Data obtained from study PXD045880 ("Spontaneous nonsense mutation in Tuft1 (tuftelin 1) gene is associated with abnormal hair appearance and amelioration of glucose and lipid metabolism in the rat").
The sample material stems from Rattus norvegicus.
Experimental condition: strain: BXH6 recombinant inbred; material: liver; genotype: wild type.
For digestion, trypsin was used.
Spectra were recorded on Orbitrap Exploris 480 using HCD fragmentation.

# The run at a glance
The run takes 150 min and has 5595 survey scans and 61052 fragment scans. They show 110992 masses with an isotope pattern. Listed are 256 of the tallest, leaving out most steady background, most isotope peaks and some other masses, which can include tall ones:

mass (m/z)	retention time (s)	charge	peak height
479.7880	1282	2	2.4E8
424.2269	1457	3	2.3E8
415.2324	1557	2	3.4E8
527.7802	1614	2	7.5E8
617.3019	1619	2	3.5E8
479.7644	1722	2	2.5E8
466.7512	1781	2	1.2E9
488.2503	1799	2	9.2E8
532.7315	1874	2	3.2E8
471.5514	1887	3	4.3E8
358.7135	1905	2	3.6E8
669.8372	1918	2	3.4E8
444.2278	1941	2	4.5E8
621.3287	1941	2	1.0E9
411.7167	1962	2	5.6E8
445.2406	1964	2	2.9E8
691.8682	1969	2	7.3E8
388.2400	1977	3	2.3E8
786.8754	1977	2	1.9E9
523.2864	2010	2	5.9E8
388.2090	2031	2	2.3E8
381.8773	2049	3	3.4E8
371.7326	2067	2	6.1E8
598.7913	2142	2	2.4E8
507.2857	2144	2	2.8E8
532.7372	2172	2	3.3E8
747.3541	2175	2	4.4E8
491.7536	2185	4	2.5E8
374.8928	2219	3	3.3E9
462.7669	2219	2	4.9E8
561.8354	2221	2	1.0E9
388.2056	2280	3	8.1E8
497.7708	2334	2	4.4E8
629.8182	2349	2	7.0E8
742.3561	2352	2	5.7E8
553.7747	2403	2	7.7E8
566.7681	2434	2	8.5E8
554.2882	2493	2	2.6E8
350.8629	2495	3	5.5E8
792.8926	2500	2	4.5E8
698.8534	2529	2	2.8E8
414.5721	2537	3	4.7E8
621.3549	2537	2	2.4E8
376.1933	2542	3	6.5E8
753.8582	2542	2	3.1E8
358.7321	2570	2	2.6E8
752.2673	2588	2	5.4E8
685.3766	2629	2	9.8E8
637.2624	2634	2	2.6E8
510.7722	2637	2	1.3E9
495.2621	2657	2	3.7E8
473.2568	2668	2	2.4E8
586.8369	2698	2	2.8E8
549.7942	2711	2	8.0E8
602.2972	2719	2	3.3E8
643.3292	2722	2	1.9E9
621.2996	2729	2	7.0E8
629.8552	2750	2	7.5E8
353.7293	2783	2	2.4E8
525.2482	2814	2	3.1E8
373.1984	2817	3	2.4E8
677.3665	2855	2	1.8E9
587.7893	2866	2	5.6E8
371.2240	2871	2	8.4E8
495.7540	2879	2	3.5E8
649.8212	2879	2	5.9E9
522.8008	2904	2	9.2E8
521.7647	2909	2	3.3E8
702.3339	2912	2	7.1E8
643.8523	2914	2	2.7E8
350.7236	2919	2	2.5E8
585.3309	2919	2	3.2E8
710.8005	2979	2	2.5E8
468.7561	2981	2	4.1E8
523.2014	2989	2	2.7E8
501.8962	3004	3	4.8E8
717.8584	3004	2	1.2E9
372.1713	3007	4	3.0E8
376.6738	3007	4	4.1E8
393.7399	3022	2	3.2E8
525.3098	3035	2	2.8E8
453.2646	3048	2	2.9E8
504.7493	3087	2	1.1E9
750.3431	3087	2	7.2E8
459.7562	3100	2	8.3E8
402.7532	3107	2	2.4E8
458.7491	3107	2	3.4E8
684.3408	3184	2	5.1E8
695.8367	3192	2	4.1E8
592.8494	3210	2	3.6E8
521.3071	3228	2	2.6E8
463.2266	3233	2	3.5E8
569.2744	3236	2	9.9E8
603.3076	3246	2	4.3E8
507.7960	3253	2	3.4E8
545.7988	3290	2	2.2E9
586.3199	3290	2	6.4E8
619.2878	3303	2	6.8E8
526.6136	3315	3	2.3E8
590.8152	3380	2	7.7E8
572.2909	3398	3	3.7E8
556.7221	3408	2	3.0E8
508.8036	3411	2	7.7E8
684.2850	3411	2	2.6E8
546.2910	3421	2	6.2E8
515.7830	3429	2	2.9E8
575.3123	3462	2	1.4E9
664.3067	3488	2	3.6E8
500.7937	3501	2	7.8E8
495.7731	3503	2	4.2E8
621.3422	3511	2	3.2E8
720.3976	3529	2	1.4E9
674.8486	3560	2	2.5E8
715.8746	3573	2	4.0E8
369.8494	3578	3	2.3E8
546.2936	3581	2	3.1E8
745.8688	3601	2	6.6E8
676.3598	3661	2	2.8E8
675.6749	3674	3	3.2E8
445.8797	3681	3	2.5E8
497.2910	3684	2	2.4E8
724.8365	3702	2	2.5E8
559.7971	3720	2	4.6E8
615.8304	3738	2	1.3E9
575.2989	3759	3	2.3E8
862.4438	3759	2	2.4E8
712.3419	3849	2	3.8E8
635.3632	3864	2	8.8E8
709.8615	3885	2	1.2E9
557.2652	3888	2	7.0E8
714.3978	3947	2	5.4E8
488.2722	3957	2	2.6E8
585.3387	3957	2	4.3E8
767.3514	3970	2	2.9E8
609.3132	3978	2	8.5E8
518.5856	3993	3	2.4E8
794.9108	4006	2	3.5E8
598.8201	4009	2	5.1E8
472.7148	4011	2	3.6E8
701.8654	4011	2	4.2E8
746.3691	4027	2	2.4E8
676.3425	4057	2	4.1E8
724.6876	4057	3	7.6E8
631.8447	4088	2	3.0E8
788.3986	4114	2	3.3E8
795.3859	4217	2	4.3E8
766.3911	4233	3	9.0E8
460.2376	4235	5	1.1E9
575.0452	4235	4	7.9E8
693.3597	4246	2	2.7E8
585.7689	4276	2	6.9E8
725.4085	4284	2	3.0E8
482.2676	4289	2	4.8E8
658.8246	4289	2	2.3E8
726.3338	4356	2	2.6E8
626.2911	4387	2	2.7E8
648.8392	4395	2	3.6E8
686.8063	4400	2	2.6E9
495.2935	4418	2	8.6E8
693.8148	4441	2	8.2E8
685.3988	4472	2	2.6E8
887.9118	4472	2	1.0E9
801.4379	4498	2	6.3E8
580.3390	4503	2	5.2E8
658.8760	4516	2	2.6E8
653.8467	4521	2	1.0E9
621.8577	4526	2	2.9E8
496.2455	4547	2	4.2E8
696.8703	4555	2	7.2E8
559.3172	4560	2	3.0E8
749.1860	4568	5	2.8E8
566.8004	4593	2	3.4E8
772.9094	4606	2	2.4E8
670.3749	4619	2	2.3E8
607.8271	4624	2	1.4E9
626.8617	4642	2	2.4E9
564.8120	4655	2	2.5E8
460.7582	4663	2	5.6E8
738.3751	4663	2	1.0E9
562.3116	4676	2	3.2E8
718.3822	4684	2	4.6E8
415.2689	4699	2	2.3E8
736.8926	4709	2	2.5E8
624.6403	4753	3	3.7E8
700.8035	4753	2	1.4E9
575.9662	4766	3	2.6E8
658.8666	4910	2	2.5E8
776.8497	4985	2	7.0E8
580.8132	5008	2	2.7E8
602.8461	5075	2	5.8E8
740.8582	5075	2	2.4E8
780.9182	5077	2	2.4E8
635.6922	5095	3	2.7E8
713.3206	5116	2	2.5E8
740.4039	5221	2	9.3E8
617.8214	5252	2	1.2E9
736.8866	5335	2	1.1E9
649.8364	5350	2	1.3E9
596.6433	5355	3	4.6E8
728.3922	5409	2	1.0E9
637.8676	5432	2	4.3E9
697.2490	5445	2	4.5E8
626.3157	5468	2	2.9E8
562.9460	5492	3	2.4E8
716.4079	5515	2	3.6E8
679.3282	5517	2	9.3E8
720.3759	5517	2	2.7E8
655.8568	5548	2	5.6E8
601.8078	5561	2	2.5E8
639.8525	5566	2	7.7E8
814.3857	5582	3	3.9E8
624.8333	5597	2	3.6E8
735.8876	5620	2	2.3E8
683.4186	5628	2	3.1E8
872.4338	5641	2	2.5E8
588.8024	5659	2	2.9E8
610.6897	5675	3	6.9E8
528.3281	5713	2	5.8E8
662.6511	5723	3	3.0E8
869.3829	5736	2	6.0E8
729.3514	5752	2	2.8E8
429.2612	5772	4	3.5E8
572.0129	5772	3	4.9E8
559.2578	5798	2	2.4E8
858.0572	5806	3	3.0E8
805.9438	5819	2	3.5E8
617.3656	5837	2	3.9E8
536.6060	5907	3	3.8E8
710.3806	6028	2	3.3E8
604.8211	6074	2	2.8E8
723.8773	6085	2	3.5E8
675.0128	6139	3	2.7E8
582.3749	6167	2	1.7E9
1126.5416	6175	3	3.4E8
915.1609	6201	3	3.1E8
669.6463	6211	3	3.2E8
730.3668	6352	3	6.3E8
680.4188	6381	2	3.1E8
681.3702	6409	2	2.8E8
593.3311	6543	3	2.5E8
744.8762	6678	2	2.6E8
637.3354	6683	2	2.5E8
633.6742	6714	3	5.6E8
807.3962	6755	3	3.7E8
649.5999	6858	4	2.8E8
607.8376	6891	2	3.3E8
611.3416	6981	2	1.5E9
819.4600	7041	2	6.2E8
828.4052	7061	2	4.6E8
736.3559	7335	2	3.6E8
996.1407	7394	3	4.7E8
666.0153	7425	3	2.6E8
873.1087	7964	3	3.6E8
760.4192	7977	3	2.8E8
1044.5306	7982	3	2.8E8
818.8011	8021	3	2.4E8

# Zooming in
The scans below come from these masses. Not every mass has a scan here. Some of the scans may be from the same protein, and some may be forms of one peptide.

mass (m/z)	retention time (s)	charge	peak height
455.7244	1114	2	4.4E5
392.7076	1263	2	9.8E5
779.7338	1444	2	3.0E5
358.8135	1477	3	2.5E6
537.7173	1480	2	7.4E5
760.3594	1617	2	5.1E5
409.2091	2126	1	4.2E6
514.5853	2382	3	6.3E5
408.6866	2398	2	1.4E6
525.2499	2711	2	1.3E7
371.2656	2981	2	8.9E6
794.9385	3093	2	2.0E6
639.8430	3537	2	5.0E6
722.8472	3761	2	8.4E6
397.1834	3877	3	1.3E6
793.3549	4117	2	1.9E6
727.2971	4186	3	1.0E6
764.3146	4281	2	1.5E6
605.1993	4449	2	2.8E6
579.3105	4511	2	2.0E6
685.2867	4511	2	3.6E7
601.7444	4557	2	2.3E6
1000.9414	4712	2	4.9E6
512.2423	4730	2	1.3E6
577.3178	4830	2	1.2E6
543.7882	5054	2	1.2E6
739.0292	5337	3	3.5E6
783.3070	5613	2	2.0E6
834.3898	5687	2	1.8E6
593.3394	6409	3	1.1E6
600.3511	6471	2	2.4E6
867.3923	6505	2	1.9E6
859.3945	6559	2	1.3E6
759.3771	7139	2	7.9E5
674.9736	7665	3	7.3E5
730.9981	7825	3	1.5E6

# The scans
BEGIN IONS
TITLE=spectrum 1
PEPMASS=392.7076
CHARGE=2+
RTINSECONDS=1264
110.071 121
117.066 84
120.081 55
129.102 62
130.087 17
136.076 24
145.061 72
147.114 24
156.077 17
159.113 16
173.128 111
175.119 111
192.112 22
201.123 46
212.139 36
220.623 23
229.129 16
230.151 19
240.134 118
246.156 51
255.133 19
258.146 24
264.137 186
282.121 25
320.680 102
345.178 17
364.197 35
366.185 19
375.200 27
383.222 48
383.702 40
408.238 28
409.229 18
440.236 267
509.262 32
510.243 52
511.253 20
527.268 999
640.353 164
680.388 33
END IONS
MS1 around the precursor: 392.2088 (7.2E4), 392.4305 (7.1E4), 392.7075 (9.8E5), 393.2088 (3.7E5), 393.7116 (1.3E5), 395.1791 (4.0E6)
Fragment annotation: y1 +R 175.119; y4 +AGH 440.236; y4(2+) 220.623; y5 +S 527.268; y5(2+) 264.137; y6 +L 640.353; y6(2+) 320.680; b2 +SG 145.061; b3 +L 258.146; b4 +S 345.178; y5-18 509.262; y5-17 510.243; y5-18(2+) 255.133; b3-18 240.134; a2 117.066; a3 230.151; p-18(2+) 383.702; LS-28 internal 173.128; LS internal 201.123; imm. H 110.071
Match: SGLSAGHR (fairly high, 90%)
From: Methyl-CpG binding domain protein 3 (Mbd3, F7EY92)

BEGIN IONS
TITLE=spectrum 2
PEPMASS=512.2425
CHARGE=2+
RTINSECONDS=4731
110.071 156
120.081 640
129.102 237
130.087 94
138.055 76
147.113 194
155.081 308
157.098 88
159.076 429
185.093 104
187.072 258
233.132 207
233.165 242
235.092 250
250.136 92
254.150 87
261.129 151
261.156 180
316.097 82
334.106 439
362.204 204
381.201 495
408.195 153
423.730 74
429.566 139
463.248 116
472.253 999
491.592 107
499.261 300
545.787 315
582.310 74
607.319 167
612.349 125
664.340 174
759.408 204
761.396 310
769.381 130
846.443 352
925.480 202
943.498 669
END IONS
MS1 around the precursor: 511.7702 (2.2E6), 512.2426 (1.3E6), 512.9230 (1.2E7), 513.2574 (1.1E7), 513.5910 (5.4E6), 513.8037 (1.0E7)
Fragment annotation: y5 607.319; y6 +G 664.340; y7 +P 761.396; y7(2+) 381.201; a2 235.092; PGFLG internal 472.253; imm. F 120.081
Match: C(+45.99)LPGFLGDR (fairly high, 90%)
From: Prolow-density lipoprotein receptor-related protein 1 (Lrp1, G3V928)
Likely interfering peptide: DAM(+15.99)LFPSFIHSQK, 3+, precursor 512.92. Ions: y1 147.113; b2 187.072; b3 334.106; y3 362.204; y4 499.261; y5 612.349; y7 846.443; y8 943.498

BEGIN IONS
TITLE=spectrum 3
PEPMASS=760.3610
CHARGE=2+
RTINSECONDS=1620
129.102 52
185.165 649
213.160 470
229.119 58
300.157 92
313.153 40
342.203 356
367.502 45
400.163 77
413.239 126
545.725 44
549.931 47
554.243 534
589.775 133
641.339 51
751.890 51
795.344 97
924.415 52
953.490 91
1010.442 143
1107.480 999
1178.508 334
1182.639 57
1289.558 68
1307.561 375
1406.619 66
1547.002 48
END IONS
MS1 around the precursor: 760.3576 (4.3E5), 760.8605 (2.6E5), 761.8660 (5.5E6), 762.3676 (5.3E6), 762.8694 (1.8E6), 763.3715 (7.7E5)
Fragment annotation: y7 795.344; y10 +PSQ 1107.480; y10(2+) 554.243; y11 +A 1178.508; y12 +E 1307.561; y13 +V 1406.619; b2 +IV 213.160; b3 +E 342.203; b4 +A 413.239; y1-18 129.102; y10-17(2+) 545.725; y12-18 1289.558; a2 185.165; VE internal 229.119; VEA internal 300.157; PSQ internal 313.153
Match: IVEAPSQSESESEK (fairly high, 90%)
From: Multiple PDZ domain crumbs cell polarity complex component (Mpdz, A0A8I6AAR0)

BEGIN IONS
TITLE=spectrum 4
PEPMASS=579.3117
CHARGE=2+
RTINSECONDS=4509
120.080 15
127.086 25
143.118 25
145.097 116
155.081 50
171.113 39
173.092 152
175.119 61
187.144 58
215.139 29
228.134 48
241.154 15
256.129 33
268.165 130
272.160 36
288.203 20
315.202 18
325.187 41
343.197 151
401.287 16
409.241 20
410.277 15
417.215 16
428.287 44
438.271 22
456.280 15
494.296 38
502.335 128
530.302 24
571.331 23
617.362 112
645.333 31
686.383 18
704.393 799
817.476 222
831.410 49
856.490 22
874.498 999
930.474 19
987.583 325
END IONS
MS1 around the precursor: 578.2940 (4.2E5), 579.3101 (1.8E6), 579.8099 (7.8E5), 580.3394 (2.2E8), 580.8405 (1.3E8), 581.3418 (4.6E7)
Fragment annotation: y1 +R 175.119; y4 +GGQ 417.215; y5 +I 530.302; y6 +D 645.333; y7 +W 831.410; y8 +V 930.474; b2 +LN 228.134
Match: LNVWDIGGQR (fairly high, 90%)
From: ADP-ribosylation factor-like protein 3 (Arl3, P37996)

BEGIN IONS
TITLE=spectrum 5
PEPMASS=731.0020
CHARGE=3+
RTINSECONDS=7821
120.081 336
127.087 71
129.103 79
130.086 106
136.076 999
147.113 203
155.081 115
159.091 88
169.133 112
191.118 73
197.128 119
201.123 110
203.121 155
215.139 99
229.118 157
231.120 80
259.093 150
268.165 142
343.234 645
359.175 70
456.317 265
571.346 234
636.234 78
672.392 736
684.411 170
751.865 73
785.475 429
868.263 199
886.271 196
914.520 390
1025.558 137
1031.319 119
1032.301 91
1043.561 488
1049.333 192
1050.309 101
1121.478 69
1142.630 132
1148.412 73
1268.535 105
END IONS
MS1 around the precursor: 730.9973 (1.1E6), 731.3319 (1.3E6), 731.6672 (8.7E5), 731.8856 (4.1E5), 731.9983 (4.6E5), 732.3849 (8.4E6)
Fragment annotation: y1 +K 147.113; y3 +PV 343.234; y4 +L 456.317; y5 +D 571.346; y6 +T 672.392; y7 +I 785.475; y8 +E 914.520; y9 +E 1043.561; y10 +V 1142.630; b3 +MVQ 359.175; b5 +QC(+45.99) 636.234; b7 +C(+45.99)T 886.271; b8 +Y 1049.333; b9 +V 1148.412; y1-18 129.103; y1-17 130.086; y9-18 1025.558; b7-18 868.263; b8-18 1031.319; b8-17 1032.301; a2 203.121; PV-28 internal 169.133; PV internal 197.128; VE-28 internal 201.123; IT internal 215.139; VE internal 229.118; EE internal 259.093; imm. Y 136.076
Match: MVQQC(+45.99)C(+45.99)TYVEEITDLPVK (fairly high, 90%)
From: 26S proteasome non-ATPase regulatory subunit 12 (Psmd12, Q5XIC6)

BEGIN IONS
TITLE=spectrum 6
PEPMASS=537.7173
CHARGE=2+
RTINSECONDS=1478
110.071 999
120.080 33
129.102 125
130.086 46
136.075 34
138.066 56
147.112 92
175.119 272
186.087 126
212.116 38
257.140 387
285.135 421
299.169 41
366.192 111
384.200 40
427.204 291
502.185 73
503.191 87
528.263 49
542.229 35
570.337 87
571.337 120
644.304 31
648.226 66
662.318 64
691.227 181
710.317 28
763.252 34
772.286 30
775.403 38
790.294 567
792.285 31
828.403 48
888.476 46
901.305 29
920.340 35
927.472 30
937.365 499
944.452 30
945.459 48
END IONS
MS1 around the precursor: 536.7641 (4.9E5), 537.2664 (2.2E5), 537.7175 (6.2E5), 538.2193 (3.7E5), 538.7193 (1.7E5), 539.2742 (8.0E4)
Fragment annotation: y1 +R 175.119; y3 +HD 427.204; y4 +D 542.229; y5 +C(+45.99) 691.227; y6 +V 790.294; y7 +F 937.365; b2 +HF 285.135; b3 +V 384.200; b5 +C(+45.99)D 648.226; y6-18 772.286; y7-17 920.340; b3-18 366.192; a2 257.140; imm. H 110.071; imm. F 120.080
Match: HFVC(+45.99)DHDR (high, 99%)
From: Prolow-density lipoprotein receptor-related protein 1 (Lrp1, G3V928)

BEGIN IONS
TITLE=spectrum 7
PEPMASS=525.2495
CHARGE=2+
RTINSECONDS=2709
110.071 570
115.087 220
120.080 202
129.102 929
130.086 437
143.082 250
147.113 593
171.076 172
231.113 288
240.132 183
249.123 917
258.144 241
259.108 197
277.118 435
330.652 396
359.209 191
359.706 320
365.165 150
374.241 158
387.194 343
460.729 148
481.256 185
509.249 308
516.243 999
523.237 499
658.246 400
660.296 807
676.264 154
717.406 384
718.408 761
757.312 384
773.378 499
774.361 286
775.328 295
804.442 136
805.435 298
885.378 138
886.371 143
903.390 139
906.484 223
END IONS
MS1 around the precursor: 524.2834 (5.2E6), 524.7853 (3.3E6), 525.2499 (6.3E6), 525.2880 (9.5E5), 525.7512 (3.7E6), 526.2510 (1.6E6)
Fragment annotation: y1 +K 147.113; y3 +VQ 374.241; y4 +C(+45.99) 523.237; y5 +H 660.296; y5(2+) 330.652; y6 +L 773.378; y6(2+) 387.194; y7(2+) +F 460.729; b2 +EF 277.118; b5 +LHC(+45.99) 676.264; b6 +V 775.328; b7 +Q 903.390; y1-18 129.102; y1-17 130.086; y2-17 258.144; b2-18 259.108; b4-18 509.249; b5-18 658.246; b6-18 757.312; b7-18 885.378; b7-17 886.371; a2 249.123; p-18(2+) 516.243; imm. H 110.071; imm. F 120.080
Match: EFLHC(+45.99)VQK (high, 99%)
From: Carnitine O-palmitoyltransferase 2, mitochondrial (Cpt2, P18886)

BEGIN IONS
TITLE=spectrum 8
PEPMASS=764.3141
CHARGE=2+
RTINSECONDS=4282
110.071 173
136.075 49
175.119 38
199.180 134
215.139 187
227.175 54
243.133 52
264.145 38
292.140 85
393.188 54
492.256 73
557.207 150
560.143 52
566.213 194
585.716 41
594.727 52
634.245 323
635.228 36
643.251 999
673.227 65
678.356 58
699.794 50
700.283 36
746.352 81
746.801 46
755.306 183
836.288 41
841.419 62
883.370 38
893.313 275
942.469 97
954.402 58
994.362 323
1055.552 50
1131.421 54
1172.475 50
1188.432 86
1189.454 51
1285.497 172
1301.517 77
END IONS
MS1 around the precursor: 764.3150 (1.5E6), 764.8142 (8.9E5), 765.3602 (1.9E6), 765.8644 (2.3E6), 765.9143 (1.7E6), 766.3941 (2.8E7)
Fragment annotation: y1 +R 175.119; y4 +SC(+45.99)C(+45.99) 560.143; y5 +L 673.227; y6 +Y 836.288; y7 +G 893.313; y8 +T 994.362; y9 +H 1131.421; y9(2+) 566.213; y10 +G 1188.432; y10(2+) 594.727; y11 +P 1285.497; y11(2+) 643.251; y12(2+) +L 699.794; b2 +EL 243.133; y9-18(2+) 557.207; y10-18(2+) 585.716; y11-18(2+) 634.245; a2 215.139; p-18(2+) 755.306; PGH internal 292.140; PGHT internal 393.188; imm. H 110.071; imm. Y 136.075
Match: ELPGHTGYLSC(+45.99)C(+45.99)R (high, 99%)
From: Guanine nucleotide-binding protein G(I)/G(S)/G(T) subunit beta-2 (Gnb2, P54313) (or a close relative)

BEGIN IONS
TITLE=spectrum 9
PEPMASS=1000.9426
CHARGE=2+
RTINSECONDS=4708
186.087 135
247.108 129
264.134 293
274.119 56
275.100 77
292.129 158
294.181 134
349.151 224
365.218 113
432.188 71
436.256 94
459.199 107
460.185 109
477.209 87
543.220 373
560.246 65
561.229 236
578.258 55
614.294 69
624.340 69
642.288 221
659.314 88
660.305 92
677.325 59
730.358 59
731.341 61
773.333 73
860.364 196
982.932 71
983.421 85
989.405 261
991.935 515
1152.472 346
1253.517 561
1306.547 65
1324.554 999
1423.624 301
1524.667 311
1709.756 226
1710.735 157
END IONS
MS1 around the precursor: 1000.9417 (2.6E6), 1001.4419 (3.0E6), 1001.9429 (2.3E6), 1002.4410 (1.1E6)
Fragment annotation: y2 +FK 294.181; y3 +A 365.218; y4 +A 436.256; y6 +ST 624.340; y7 +C(+45.99) 773.333; y8 +S 860.364; y9 +E 989.405; y10 +Y 1152.472; y11 +T 1253.517; y12 +A 1324.554; y13 +V 1423.624; y14 +T 1524.667; y16 +GQ 1709.756; b2 +QY 292.129; b3 +G 349.151; b4 +Q 477.209; b5 +T 578.258; b6 +V 677.325; y12-18 1306.547; b2-18 274.119; b2-17 275.100; b4-18 459.199; b4-17 460.185; b5-18 560.246; b5-17 561.229; b6-18 659.314; b7-18 730.358; b7-17 731.341; a2 264.134; p-18(2+) 991.935; GQ internal 186.087
Match: QYGQTVATYESC(+45.99)STAAFK (high, 99%)
From: Carnitine O-palmitoyltransferase 2, mitochondrial (Cpt2, P18886)

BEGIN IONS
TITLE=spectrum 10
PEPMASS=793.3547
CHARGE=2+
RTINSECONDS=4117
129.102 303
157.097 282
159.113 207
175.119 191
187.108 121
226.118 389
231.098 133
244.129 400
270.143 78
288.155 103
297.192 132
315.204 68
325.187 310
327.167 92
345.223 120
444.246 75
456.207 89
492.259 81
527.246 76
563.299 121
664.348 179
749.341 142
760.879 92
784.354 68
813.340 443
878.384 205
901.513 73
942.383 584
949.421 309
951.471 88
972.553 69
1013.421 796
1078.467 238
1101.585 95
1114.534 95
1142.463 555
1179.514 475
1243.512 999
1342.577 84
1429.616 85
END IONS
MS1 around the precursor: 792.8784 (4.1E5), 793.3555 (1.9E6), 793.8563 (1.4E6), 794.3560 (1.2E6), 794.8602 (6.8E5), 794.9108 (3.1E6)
Fragment annotation: y1 +R 175.119; y3 +GL 345.223; y4 +M(+15.99) 492.259; y5 +A 563.299; y6 +T 664.348; y7 +C(+45.99) 813.340; y8 +E 942.383; y9 +A 1013.421; y10 +E 1142.463; y11 +T 1243.512; y12 +V 1342.577; y13 +S 1429.616; b2 +GV 157.097; b3 +S 244.129; b5 +VT 444.246; y7-64 749.341; y8-64 878.384; y9-64 949.421; y10-64 1078.467; y11-64 1179.514; b3-18 226.118; b4-18 325.187; a2 129.102; p-18(2+) 784.354; VS-28 internal 159.113; VS internal 187.108; TE internal 231.098; SVT-18 internal 270.143; SVT internal 288.155
Match: GVSVTEAEC(+45.99)TAM(+15.99)GLR (high, 99%)
From: RCG20363, isoform CRA_a (Mtarc1, A6JGP5)

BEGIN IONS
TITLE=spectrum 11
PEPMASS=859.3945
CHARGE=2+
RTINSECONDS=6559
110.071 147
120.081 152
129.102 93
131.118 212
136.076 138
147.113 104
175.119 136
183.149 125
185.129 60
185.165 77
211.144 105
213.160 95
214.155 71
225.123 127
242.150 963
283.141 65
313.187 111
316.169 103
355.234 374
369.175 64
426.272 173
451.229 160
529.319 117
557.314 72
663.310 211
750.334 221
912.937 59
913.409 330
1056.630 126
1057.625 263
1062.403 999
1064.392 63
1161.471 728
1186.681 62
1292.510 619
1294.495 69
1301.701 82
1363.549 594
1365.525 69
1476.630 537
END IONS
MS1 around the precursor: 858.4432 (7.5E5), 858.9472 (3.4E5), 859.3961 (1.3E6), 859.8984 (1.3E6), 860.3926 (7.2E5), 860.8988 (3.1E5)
Fragment annotation: y1 +R 175.119; y3 +FE 451.229; y5 +PD 663.310; y7 +YS 913.409; y8 +C(+45.99) 1062.403; y9 +V 1161.471; y10 +M 1292.510; y11 +A 1363.549; y12 +L 1476.630; b2 +LQ 242.150; b3 +L 355.234; b4 +A 426.272; b5 +M 557.314; b2-17 225.123; a2 214.155; a5 529.319; LA internal 185.129; QLA internal 313.187; LAM internal 316.169; imm. F 120.081; imm. Y 136.076
Match: LQLAMVC(+45.99)YSPDFER (high, 99%)
From: Glutathione S-transferase Mu 2 (Gstm2, P08010)

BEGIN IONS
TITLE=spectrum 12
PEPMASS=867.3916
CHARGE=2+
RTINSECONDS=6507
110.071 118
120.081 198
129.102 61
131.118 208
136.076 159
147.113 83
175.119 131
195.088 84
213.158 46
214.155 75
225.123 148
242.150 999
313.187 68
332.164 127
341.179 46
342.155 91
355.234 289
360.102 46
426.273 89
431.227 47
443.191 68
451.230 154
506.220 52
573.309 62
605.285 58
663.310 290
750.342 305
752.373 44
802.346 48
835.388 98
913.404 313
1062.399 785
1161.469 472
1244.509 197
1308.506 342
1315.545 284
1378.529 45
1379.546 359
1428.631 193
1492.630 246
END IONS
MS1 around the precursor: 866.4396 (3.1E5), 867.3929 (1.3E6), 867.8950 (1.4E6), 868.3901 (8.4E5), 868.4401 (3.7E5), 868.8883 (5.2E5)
Compared with scan 11, the neutral mass is about 15.99 Da heavier. Recurring here: that scan's b3, b4, y1, y3, y5, y7, y8 and y9. Moved by the same mass: that scan's b5 to 573.309, y10 to 1308.506, y11 to 1379.546, y12 to 1492.630.
Fragment annotation: y1 +R 175.119; y3 +FE 451.230; y5 +PD 663.310; y6 +S 750.342; y7 +Y 913.404; y8 +C(+45.99) 1062.399; y9 +V 1161.469; y10 +M(+15.99) 1308.506; y11 +A 1379.546; y12 +L 1492.630; b2 +LQ 242.150; b3 +L 355.234; b4 +A 426.273; b5 +M(+15.99) 573.309; y10-64 1244.509; y11-64 1315.545; y12-64 1428.631; b2-17 225.123; a2 214.155; p-64(2+) 835.388; QLA internal 313.187; LAM(+15.99) internal 332.164; imm. F 120.081; imm. Y 136.076
Match: LQLAM(+15.99)VC(+45.99)YSPDFER (high, 99%)
From: Glutathione S-transferase Mu 2 (Gstm2, P08010)

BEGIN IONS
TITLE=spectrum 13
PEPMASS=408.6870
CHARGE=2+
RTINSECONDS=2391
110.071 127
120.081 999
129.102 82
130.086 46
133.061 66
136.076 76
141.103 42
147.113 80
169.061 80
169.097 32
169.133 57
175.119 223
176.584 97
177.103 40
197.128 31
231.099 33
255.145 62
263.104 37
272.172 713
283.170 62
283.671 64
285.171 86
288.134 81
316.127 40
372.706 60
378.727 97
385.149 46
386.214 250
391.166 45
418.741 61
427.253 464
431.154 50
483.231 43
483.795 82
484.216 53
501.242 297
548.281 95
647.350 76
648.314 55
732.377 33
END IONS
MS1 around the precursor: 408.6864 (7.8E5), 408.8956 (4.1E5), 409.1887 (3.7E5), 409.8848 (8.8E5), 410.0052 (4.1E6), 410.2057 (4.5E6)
Fragment annotation: y1 +R 175.119; y2 +P 272.172; y3 +N 386.214; y4 +D 501.242; y5 +F 648.314; b2 +(-17.03)-QG 169.061; b3 +F 316.127; b4 +D 431.154; y2-17 255.145; y4-18 483.231; y4-17 484.216; a3 288.134; FD internal 263.104; imm. F 120.081
Match: (-17.03)-QGFDNPR (high, 99%)
From: Sterol-4-alpha-carboxylate 3-dehydrogenase, decarboxylating (Nsdhl, Q5PPL3)

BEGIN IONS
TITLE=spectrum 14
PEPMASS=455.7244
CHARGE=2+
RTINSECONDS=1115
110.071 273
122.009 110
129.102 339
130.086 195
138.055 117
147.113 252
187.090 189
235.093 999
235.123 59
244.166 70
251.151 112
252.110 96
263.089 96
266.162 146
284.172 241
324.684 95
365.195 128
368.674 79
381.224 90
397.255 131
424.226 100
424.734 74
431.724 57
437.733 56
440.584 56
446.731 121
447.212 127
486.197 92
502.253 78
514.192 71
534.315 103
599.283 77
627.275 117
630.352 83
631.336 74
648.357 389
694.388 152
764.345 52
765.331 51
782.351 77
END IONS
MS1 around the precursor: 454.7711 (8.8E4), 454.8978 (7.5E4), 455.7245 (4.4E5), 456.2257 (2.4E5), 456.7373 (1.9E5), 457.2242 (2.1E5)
Fragment annotation: y1 +K 147.113; y2 +H 284.172; y3 +L 397.255; y4 +H 534.315; y5 +N 648.357; y5(2+) 324.684; y6(2+) +I 381.224; b2 +C(+45.99)I 263.089; b4 +NH 514.192; b5 +L 627.275; y1-18 129.102; y1-17 130.086; y2-18 266.162; y5-17 631.336; a1 122.009; a2 235.093; a4 486.197; a5 599.283; p-17(2+) 447.212; HL internal 251.151; NH internal 252.110; INH internal 365.195; NHLH internal 502.253; imm. H 110.071
Match: C(+45.99)INHLHK (high, 99%)
From: Scaffold attachment factor B1 (Safb, O88453)

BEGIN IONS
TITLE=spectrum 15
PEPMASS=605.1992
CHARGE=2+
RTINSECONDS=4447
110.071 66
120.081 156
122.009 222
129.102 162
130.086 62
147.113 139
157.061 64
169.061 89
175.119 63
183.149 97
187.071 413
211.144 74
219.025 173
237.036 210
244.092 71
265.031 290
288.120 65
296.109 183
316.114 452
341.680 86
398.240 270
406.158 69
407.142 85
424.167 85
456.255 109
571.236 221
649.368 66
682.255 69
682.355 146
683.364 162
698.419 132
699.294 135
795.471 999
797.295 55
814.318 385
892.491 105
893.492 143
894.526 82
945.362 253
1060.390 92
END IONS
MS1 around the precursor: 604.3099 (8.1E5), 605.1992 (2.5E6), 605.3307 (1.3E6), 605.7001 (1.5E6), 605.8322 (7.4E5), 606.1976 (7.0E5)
Fragment annotation: y1 +K 147.113; y2 +C(+45.99) 296.109; y3 +Q 424.167; y4 +F 571.236; y5 +Q 699.294; y6 +D 814.318; y7 +M 945.362; y8 +D 1060.390; b2 +C(+45.99)D 265.031; y1-18 129.102; y1-17 130.086; y3-18 406.158; y3-17 407.142; y6-17 797.295; a1 122.009; a2 237.036; imm. F 120.081
Match: C(+45.99)DMDQFQC(+45.99)K (high, 99%)
From: Prolow-density lipoprotein receptor-related protein 1 (Lrp1, G3V928)

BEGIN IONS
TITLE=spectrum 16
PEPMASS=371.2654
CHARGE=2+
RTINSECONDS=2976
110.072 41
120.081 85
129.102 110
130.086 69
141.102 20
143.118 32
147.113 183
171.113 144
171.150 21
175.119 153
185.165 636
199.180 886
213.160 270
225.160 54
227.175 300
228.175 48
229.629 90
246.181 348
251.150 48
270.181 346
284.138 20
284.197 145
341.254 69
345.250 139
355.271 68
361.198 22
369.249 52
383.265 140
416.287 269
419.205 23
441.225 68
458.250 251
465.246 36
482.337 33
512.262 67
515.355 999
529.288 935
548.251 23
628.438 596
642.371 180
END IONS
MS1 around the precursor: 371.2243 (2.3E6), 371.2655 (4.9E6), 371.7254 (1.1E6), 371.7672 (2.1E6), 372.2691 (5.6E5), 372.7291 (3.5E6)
Fragment annotation: y1 +K 147.113; y2 +V 246.181; y3 +V 345.250; y4 +A 416.287; y5 +V 515.355; y6 +L 628.438; b2 +IL 227.175; y1-18 129.102; y1-17 130.086; a2 199.180; VA-28 internal 143.118; VA internal 171.113; LV-28 internal 185.165; LV internal 213.160; VAV internal 270.181; LVA internal 284.197; VAVV internal 369.249; LVAV internal 383.265
Match: ILVAVVK (high, 98%)
From: 26S proteasome non-ATPase regulatory subunit 12 (Psmd12, Q5XIC6)

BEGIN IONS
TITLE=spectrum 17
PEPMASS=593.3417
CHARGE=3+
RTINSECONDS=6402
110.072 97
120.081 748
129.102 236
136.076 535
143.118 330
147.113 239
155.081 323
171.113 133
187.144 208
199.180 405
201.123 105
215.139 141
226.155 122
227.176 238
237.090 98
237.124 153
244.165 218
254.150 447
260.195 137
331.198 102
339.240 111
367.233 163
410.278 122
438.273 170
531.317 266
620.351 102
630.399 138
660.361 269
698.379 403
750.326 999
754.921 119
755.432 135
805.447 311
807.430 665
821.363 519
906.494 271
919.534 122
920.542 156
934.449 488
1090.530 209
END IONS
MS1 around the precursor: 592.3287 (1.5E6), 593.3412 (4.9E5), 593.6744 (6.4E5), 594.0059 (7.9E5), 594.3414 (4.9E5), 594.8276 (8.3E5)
Fragment annotation: y1 +K 147.113; y2 +I 260.195; y5 +GVD 531.317; y6 +E 660.361; y7 +F 807.430; y8 +V 906.494; b2 +LI 227.176; y1-18 129.102; b8-18 755.432; a2 199.180; imm. F 120.081
Match: LILTSSASVVFEGVDIK (fairly high, 90%)
From: Sterol-4-alpha-carboxylate 3-dehydrogenase, decarboxylating (Nsdhl, Q5PPL3)

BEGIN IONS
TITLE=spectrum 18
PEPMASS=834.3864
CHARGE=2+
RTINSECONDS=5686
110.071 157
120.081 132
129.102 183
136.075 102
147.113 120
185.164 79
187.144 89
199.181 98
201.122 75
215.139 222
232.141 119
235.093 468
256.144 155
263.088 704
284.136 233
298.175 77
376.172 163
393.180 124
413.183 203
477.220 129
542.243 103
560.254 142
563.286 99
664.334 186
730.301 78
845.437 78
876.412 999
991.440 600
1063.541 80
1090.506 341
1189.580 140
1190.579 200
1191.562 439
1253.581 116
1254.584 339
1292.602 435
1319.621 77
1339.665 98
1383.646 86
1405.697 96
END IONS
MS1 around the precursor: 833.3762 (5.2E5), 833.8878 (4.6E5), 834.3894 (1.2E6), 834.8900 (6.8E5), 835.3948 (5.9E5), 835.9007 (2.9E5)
Fragment annotation: y1 +K 147.113; y3 +MD 393.180; y5 +GI 563.286; y6 +T 664.334; y8 +PD 876.412; y9 +D 991.440; y10 +V 1090.506; y11 +T 1191.562; y12 +T 1292.602; y13 +L 1405.697; b2 +C(+45.99)L 263.088; b3 +L 376.172; b4 +T 477.220; y1-18 129.102; b5-18 560.254; a2 235.093; LT-28 internal 187.144; TV internal 201.122; LT internal 215.139
Match: C(+45.99)LLTTVDPDTGIMDK (high, 99%)
From: RCG20363, isoform CRA_a (Mtarc1, A6JGP5)

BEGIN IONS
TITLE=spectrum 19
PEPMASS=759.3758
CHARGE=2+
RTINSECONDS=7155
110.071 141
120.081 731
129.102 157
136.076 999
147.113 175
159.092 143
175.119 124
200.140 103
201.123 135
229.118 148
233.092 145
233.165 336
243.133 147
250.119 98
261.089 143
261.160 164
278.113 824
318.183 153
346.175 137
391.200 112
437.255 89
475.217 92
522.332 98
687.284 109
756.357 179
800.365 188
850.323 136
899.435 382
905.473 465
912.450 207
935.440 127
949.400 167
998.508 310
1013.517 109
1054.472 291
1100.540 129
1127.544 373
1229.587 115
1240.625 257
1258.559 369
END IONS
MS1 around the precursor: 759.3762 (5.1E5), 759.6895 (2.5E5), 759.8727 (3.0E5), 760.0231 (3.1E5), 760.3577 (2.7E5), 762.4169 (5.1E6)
Fragment annotation: y1 +K 147.113; y4 +YIV 522.332; y6 +C(+45.99)E 800.365; y7 +V 899.435; y8 +V 998.508; y9 +E 1127.544; y10 +I 1240.625; b2 +YN 278.113; b3 +I 391.200; y1-18 129.102; b2-17 261.089; a2 250.119; EV-28 internal 201.123; EV internal 229.118; IE internal 243.133; imm. Y 136.076
Match: YNIEVVC(+45.99)EYIVK (high, 99%)
From: Eukaryotic translation initiation factor 2 subunit 3, X-linked (Eif2s3, P81795) (or a close relative)
Likely interfering peptide: LFGFC(+45.99)PLQFEGSK, 2+, precursor 759.86. Ions: b2 261.160; b3 318.183; y8 905.473; y9 1054.472; y11 1258.559

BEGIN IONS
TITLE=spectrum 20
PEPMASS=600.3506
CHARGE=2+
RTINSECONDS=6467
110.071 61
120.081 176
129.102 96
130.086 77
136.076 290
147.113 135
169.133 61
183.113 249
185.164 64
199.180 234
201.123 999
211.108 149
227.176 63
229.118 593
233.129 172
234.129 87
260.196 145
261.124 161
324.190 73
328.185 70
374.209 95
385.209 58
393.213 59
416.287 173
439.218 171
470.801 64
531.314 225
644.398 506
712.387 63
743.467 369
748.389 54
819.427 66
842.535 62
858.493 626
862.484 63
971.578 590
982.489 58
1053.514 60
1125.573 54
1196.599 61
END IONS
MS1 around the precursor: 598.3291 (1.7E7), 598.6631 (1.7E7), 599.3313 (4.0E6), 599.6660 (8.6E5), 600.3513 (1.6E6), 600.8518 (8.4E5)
Fragment annotation: y1 +K 147.113; y2 +L 260.196; y4 +GV 416.287; y5 +D 531.314; y6 +L 644.398; y7 +V 743.467; y8 +D 858.493; y9 +L 971.578; b2 +EV 229.118; y1-18 129.102; y1-17 130.086; b2-18 211.108; b3-18 324.190; b4-18 439.218; a2 201.123; VLD internal 328.185; VLDG internal 385.209
Match: EVLDVLDGVLK (high, 99%)
From: Small ribosomal subunit protein mS27 (Mrps27, D4A3E8)

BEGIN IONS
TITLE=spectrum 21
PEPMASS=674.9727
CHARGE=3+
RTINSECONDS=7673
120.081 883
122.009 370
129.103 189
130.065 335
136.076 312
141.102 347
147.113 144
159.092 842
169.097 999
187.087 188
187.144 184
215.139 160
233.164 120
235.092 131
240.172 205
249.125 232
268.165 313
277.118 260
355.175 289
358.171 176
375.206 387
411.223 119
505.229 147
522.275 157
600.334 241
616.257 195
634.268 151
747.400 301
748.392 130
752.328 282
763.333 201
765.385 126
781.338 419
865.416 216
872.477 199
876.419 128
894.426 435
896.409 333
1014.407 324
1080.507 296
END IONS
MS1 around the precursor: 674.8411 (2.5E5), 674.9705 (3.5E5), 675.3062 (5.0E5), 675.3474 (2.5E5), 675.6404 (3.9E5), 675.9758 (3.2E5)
Fragment annotation: y1 +K 147.113; y3 +PM 375.206; y4 +F 522.275; y6 +DD 752.328; y7 +L 865.416; y8 +C(+45.99) 1014.407; b6 600.334; b7 +F 747.400; b8 +C(+45.99) 896.409; y1-18 129.103; imm. F 120.081
Match: KVDSAVFC(+45.99)LC(+45.99)LDDFPMK (high, 99%)
From: Carnitine O-palmitoyltransferase 2, mitochondrial (Cpt2, P18886)

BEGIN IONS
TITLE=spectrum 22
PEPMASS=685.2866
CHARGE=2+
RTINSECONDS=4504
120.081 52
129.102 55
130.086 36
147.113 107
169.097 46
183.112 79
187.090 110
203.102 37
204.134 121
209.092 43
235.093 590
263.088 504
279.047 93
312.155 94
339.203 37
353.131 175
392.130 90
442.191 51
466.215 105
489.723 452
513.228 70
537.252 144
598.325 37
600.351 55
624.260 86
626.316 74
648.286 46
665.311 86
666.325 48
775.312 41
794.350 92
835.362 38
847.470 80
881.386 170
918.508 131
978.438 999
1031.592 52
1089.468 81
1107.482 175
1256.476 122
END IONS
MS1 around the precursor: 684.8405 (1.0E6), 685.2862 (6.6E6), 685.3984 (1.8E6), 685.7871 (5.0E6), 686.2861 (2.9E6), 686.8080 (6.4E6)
Fragment annotation: y1 +K 147.113; y2 +G 204.134; y3 +C(+45.99) 353.131; y4 +L 466.215; y5 +A 537.252; y6 +Q 665.311; y7 +E 794.350; y8 +S 881.386; y9 +P 978.438; y9(2+) 489.723; y10 +E 1107.482; y11 +C(+45.99) 1256.476; b2 +LC(+45.99) 263.088; b3 +E 392.130; y1-18 129.102; y1-17 130.086; y6-17 648.286; y10-18 1089.468; a2 235.093; C(+45.99)E internal 279.047; PSEQ internal 442.191; PSEQA internal 513.228; PSEQAL internal 626.316
Match: LC(+45.99)EPSEQALC(+45.99)GK (high, 99%)
From: RCG20363, isoform CRA_a (Mtarc1, A6JGP5)
Likely interfering peptide: LGPALATGNVVVMK, 2+, precursor 685.40. Ions: b4 339.203; y8 847.470; y9 918.508; y10 1031.592

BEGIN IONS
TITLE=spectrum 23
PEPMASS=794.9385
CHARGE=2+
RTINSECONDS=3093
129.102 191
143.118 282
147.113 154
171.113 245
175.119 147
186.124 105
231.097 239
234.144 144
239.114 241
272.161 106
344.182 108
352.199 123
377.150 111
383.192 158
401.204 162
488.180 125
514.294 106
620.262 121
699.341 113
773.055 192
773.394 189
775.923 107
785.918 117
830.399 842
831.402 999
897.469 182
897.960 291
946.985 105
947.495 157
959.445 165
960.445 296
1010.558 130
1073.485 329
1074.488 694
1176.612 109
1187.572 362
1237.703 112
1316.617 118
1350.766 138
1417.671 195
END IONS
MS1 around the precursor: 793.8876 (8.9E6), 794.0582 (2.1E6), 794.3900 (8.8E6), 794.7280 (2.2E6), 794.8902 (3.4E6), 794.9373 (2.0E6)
Fragment annotation: y1 +K 147.113; y2 +S 234.144; y11 1176.612; b2 +KG 186.124; b5 +QVT 514.294; y1-18 129.102; p-18(2+) 785.918
Match: KGQVTGTDLINEVSK (fairly high, 90%)
From: Sterol-4-alpha-carboxylate 3-dehydrogenase, decarboxylating (Nsdhl, Q5PPL3)

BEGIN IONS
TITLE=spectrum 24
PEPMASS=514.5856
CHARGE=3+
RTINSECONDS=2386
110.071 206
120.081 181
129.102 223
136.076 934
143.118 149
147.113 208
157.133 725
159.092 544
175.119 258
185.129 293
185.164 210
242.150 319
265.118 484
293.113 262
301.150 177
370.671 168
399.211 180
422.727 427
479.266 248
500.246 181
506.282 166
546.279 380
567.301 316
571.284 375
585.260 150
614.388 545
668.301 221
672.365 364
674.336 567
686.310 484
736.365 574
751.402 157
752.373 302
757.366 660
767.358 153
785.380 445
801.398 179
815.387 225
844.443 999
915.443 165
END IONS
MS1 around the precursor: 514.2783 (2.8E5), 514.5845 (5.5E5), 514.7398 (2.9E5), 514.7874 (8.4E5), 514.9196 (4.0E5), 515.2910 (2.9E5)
Fragment annotation: y1 +K 147.113; y4 +SHE 500.246; y5 +A 571.284; y6 +W 757.366; b5 585.260; b6 +T 686.310; b7 +V 785.380; y1-18 129.102; y6-17(2+) 370.671; b6-18 668.301; imm. H 110.071; imm. W 159.092
Match: (+42.01)-AERDATVWASHEK (high, 99%)
From: Serine hydroxymethyltransferase (Shmt1, Q6TXG7)

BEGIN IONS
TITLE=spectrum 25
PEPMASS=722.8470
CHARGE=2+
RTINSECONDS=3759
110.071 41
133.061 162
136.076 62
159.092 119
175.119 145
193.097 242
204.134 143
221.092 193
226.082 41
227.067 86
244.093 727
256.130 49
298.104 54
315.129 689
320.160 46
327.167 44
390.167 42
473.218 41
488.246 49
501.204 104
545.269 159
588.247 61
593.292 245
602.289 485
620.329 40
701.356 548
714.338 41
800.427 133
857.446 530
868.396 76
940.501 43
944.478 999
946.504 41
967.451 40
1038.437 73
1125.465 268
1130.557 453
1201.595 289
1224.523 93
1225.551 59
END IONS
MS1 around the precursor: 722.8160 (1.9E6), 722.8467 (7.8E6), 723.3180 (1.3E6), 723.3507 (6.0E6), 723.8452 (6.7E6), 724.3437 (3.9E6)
Fragment annotation: y1 +R 175.119; y4 +PTD 488.246; y5 +G 545.269; y6 +G 602.289; y7 +V 701.356; y8 +V 800.427; y9 +G 857.446; y10 +S 944.478; y11 +W 1130.557; y12 +A 1201.595; b2 +DQ 244.093; b3 +A 315.129; b4 +W 501.204; b5 +S 588.247; b2-18 226.082; b2-17 227.067; b3-17 298.104; GPT internal 256.130; imm. W 159.092
Match: DQAWSGVVGGPTDR (high, 99%)
From: Cystathionine beta-synthase (Cbs, P32232)

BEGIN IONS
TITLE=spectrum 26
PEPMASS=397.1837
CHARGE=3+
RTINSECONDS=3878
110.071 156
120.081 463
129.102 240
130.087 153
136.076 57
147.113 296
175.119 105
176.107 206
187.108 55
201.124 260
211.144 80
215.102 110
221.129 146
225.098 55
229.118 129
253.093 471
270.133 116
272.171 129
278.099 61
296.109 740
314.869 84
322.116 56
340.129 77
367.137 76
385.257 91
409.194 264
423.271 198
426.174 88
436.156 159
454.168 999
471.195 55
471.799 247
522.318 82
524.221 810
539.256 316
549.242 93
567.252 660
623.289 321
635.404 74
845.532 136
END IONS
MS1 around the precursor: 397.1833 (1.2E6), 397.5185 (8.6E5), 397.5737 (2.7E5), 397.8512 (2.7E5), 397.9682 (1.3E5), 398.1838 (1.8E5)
Fragment annotation: y1 +K 147.113; y2 +C(+45.99) 296.109; y3 +I 409.194; y4 +D 524.221; y5 +V 623.289; b2 +DH 253.093; b3 +S 340.129; b5 +GG 454.168; b6 +I 567.252; y1-18 129.102; y1-17 130.087; y2-18 278.099; b3-18 322.116; b5-18 436.156; b6-18 549.242; a2 225.098; a5 426.174; a6 539.256; VD-28 internal 187.108; DI-28 internal 201.124; VD internal 215.102; DI internal 229.118; imm. H 110.071
Match: DHSGGIVDIC(+45.99)K (high, 99%)
From: Endoribonuclease LACTB2 (Lactb2, Q561R9)

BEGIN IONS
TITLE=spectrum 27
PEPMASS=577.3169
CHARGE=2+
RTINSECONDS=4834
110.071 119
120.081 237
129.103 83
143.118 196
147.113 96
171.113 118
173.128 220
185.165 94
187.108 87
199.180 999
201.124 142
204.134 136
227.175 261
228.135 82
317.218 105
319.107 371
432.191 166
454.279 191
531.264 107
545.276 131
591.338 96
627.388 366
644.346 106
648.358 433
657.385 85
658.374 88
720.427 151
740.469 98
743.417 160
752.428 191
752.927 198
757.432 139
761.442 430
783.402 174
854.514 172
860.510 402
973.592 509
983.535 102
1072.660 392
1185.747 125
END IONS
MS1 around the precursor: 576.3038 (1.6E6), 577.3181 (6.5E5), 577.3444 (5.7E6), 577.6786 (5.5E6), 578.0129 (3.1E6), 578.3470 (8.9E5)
Fragment annotation: y1 +K 147.113; y6 783.402; y8 +TV 983.535; b2 +AV 171.113; y1-18 129.103; a2 143.118; imm. F 120.081
Match: AVTVFFNDIK (low, 60%); something else (low, 40%)
From: Monocarboxylate transporter 2 (Slc16a7, Q63344), if the peptide is right

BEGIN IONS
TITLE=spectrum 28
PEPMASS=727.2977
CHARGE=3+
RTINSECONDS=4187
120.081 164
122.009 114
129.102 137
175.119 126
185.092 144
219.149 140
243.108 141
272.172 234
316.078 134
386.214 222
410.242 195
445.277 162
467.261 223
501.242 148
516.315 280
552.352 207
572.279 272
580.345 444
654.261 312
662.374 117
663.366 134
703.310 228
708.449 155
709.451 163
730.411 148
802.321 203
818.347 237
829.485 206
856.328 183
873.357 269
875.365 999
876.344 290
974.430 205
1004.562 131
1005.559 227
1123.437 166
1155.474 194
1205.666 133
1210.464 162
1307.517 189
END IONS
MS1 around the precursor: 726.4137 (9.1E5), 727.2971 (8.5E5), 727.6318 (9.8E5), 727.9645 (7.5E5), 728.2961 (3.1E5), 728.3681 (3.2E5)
Fragment annotation: y1 +R 175.119; y2 +P 272.172; y3 +N 386.214; y4 +D 501.242; y5 +A 572.279; y6 +M 703.310; y7 +D 818.347; y8 +G 875.365; y9 +V 974.430; y10 +C(+45.99) 1123.437; y11 +S 1210.464; y12 +P 1307.517; y12(2+) 654.261; b2 +NQ 243.108; b7 802.321; b8 +A 873.357; b8-17 856.328; PS internal 185.092
Match: NQEDSEVAPSC(+45.99)VGDMADNPR (high, 99%)
From: a variant or close relative of Septin-9 (Septin9, Q9QZR6)

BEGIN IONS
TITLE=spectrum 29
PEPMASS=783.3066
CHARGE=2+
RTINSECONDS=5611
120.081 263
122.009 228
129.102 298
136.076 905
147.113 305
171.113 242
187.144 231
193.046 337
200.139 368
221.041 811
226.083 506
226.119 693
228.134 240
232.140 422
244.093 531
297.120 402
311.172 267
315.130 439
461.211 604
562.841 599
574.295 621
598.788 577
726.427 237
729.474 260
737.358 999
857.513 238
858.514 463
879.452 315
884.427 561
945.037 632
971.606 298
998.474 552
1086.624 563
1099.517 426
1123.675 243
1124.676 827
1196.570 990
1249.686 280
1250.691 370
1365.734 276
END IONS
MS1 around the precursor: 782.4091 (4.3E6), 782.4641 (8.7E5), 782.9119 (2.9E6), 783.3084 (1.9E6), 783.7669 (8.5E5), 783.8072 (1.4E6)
Fragment annotation: y2 +GR 232.140; y5 +GGD 461.211; y6 +L 574.295; y7 +Y 737.358; y8 +F 884.427; y9 +N 998.474; y10 +T 1099.517; y11 +P 1196.570; y11(2+) 598.788; b2 +C(+45.99)A 221.041; a1 122.009; a2 193.046; LG internal 171.113; LGG internal 228.134; imm. F 120.081; imm. Y 136.076
Match: C(+45.99)AC(+45.99)PTNFYLGGDGR (high, 99%)
From: Prolow-density lipoprotein receptor-related protein 1 (Lrp1, G3V928)

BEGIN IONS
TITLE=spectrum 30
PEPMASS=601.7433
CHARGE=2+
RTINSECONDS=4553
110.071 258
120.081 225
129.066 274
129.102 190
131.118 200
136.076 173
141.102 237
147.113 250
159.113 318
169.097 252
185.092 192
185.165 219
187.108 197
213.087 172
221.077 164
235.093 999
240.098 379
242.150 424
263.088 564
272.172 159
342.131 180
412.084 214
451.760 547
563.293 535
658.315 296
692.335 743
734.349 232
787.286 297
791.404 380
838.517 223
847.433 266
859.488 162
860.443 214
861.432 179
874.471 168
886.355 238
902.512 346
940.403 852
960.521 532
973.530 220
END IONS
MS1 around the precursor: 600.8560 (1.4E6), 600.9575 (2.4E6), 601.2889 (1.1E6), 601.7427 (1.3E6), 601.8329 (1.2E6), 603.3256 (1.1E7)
Fragment annotation: y2 +PR 272.172; y5 +GYA 563.293; y6 +E 692.335; y7 +V 791.404; y8 +C(+45.99) 940.403; b2 +C(+45.99)L 263.088; b3 +C(+45.99) 412.084; a2 235.093; imm. Y 136.076
Match: C(+45.99)LC(+45.99)VEGYAPR (high, 99%)
From: Prolow-density lipoprotein receptor-related protein 1 (Lrp1, G3V928)

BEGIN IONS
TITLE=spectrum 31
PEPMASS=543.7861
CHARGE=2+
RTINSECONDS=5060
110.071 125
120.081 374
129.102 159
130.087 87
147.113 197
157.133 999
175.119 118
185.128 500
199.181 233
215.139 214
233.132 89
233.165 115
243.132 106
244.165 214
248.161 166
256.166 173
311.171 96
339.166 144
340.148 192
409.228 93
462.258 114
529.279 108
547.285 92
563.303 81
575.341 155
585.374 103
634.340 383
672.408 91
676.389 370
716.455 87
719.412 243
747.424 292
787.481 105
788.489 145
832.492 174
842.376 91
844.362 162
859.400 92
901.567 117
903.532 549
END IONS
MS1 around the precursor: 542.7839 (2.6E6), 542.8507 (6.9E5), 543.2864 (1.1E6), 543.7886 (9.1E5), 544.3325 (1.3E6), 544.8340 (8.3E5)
Fragment annotation: y1 +K 147.113; y2 +T 248.161; y4 +DV 462.258; y5 +L 575.341; y6 +T 676.389; y7 +A 747.424; b3 +(-17.03)-QDL 340.148; y1-18 129.102; y1-17 130.087
Match: (-17.03)-QDLATLDVTK (high, 99%)
From: Eukaryotic translation initiation factor 2 subunit 3, X-linked (Eif2s3, P81795) (or a close relative)

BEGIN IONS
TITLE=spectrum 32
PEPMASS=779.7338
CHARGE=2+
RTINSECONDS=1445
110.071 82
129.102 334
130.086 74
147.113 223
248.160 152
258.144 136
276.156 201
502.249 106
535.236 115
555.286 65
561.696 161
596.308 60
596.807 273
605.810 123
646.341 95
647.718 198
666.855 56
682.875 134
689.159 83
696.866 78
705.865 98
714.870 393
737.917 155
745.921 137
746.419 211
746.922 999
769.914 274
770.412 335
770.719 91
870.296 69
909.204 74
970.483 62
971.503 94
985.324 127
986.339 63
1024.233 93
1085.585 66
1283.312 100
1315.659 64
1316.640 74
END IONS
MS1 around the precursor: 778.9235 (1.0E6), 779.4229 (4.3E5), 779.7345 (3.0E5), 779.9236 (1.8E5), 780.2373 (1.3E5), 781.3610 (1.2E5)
Fragment annotation: y1 +K 147.113; y2 +E 276.156; y5 +GSD 535.236; y8 +C(+45.99)AD 870.296; y9 +D 985.324; y10(2+) +H 561.696; y12(2+) +GD 647.718; b8 909.204; b9 +D 1024.233; b12 +GSD 1283.312; y1-18 129.102; y1-17 130.086; y2-18 258.144; p-18(2+) 770.719; imm. H 110.071
Match: C(+45.99)DGDHDC(+45.99)ADGSDEK (high, 99%)
From: Prolow-density lipoprotein receptor-related protein 1 (Lrp1, G3V928)

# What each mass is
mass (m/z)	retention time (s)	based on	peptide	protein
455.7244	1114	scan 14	C(+45.99)INHLHK	Safb
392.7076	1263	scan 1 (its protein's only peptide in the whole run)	SGLSAGHR	Mbd3 (rests on one peptide)
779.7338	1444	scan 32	C(+45.99)DGDHDC(+45.99)ADGSDEK	Lrp1
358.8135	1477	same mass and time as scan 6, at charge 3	HFVC(+45.99)DHDR	Lrp1
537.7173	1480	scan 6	HFVC(+45.99)DHDR	Lrp1
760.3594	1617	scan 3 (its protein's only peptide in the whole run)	IVEAPSQSESESEK	Mpdz (rests on one peptide)
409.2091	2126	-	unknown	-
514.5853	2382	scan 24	(+42.01)-AERDATVWASHEK	Shmt1
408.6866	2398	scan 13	(-17.03)-QGFDNPR	Nsdhl
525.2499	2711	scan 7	EFLHC(+45.99)VQK	Cpt2
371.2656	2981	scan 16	ILVAVVK	Psmd12
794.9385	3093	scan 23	KGQVTGTDLINEVSK	Nsdhl
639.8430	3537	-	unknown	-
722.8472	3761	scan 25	DQAWSGVVGGPTDR	Cbs
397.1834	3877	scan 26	DHSGGIVDIC(+45.99)K	Lactb2
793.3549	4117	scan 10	GVSVTEAEC(+45.99)TAM(+15.99)GLR	Mtarc1
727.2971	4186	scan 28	NQEDSEVAPSC(+45.99)VGDMADNPR	a variant or close relative of Septin9
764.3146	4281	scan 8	ELPGHTGYLSC(+45.99)C(+45.99)R	Gnb2 (or a close relative)
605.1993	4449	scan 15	C(+45.99)DMDQFQC(+45.99)K	Lrp1
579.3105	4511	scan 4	LNVWDIGGQR	Arl3
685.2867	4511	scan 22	LC(+45.99)EPSEQALC(+45.99)GK	Mtarc1
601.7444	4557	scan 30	C(+45.99)LC(+45.99)VEGYAPR	Lrp1
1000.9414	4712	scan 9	QYGQTVATYESC(+45.99)STAAFK	Cpt2
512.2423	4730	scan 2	C(+45.99)LPGFLGDR	Lrp1
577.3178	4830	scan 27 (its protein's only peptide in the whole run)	AVTVFFNDIK (uncertain)	Slc16a7, if the peptide is right (rests on one peptide)
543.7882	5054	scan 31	(-17.03)-QDLATLDVTK	Eif2s3 (or a close relative)
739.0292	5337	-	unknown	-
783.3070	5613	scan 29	C(+45.99)AC(+45.99)PTNFYLGGDGR	Lrp1
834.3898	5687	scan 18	C(+45.99)LLTTVDPDTGIMDK	Mtarc1
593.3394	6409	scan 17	LILTSSASVVFEGVDIK	Nsdhl
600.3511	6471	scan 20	EVLDVLDGVLK	Mrps27
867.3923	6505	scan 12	LQLAM(+15.99)VC(+45.99)YSPDFER	Gstm2
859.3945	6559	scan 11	LQLAMVC(+45.99)YSPDFER	Gstm2
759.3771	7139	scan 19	YNIEVVC(+45.99)EYIVK	Eif2s3 (or a close relative)
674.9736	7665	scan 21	KVDSAVFC(+45.99)LC(+45.99)LDDFPMK	Cpt2
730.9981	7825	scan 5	MVQQC(+45.99)C(+45.99)TYVEEITDLPVK	Psmd12

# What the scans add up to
- Scans 2, 6, 15, 29, 30 and 32: 6 peptides of Prolow-density lipoprotein receptor-related protein 1 (Lrp1, G3V928). These scans cover residues 2835-2842, 3006-3015, 3316-3329, 3595-3608, 3614-3622 and 4295-4303 of its 4545 residues.
- Scans 5 and 16: 2 peptides of 26S proteasome non-ATPase regulatory subunit 12 (Psmd12, Q5XIC6). These scans cover residues 66-72 and 104-121 of its 456 residues.
- Scans 7, 9 and 21: 3 peptides of Carnitine O-palmitoyltransferase 2, mitochondrial (Cpt2, P18886). These scans cover residues 317-333, 478-495 and 635-642 of its 658 residues.
- Scans 10, 18 and 22: 3 peptides of RCG20363, isoform CRA_a (Mtarc1, A6JGP5). These scans cover residues 74-88, 276-290 and 302-313 of its 339 residues.
- Scans 13, 17 and 23: 3 peptides of Sterol-4-alpha-carboxylate 3-dehydrogenase, decarboxylating (Nsdhl, Q5PPL3). These scans cover residues 11-25, 60-66 and 129-145 of its 362 residues.
- Scans 19 and 31: 2 peptides of Eukaryotic translation initiation factor 2 subunit 3, X-linked (Eif2s3, P81795). These scans cover residues 18-27 and 230-241 of its 472 residues. Each could also come from a close relative.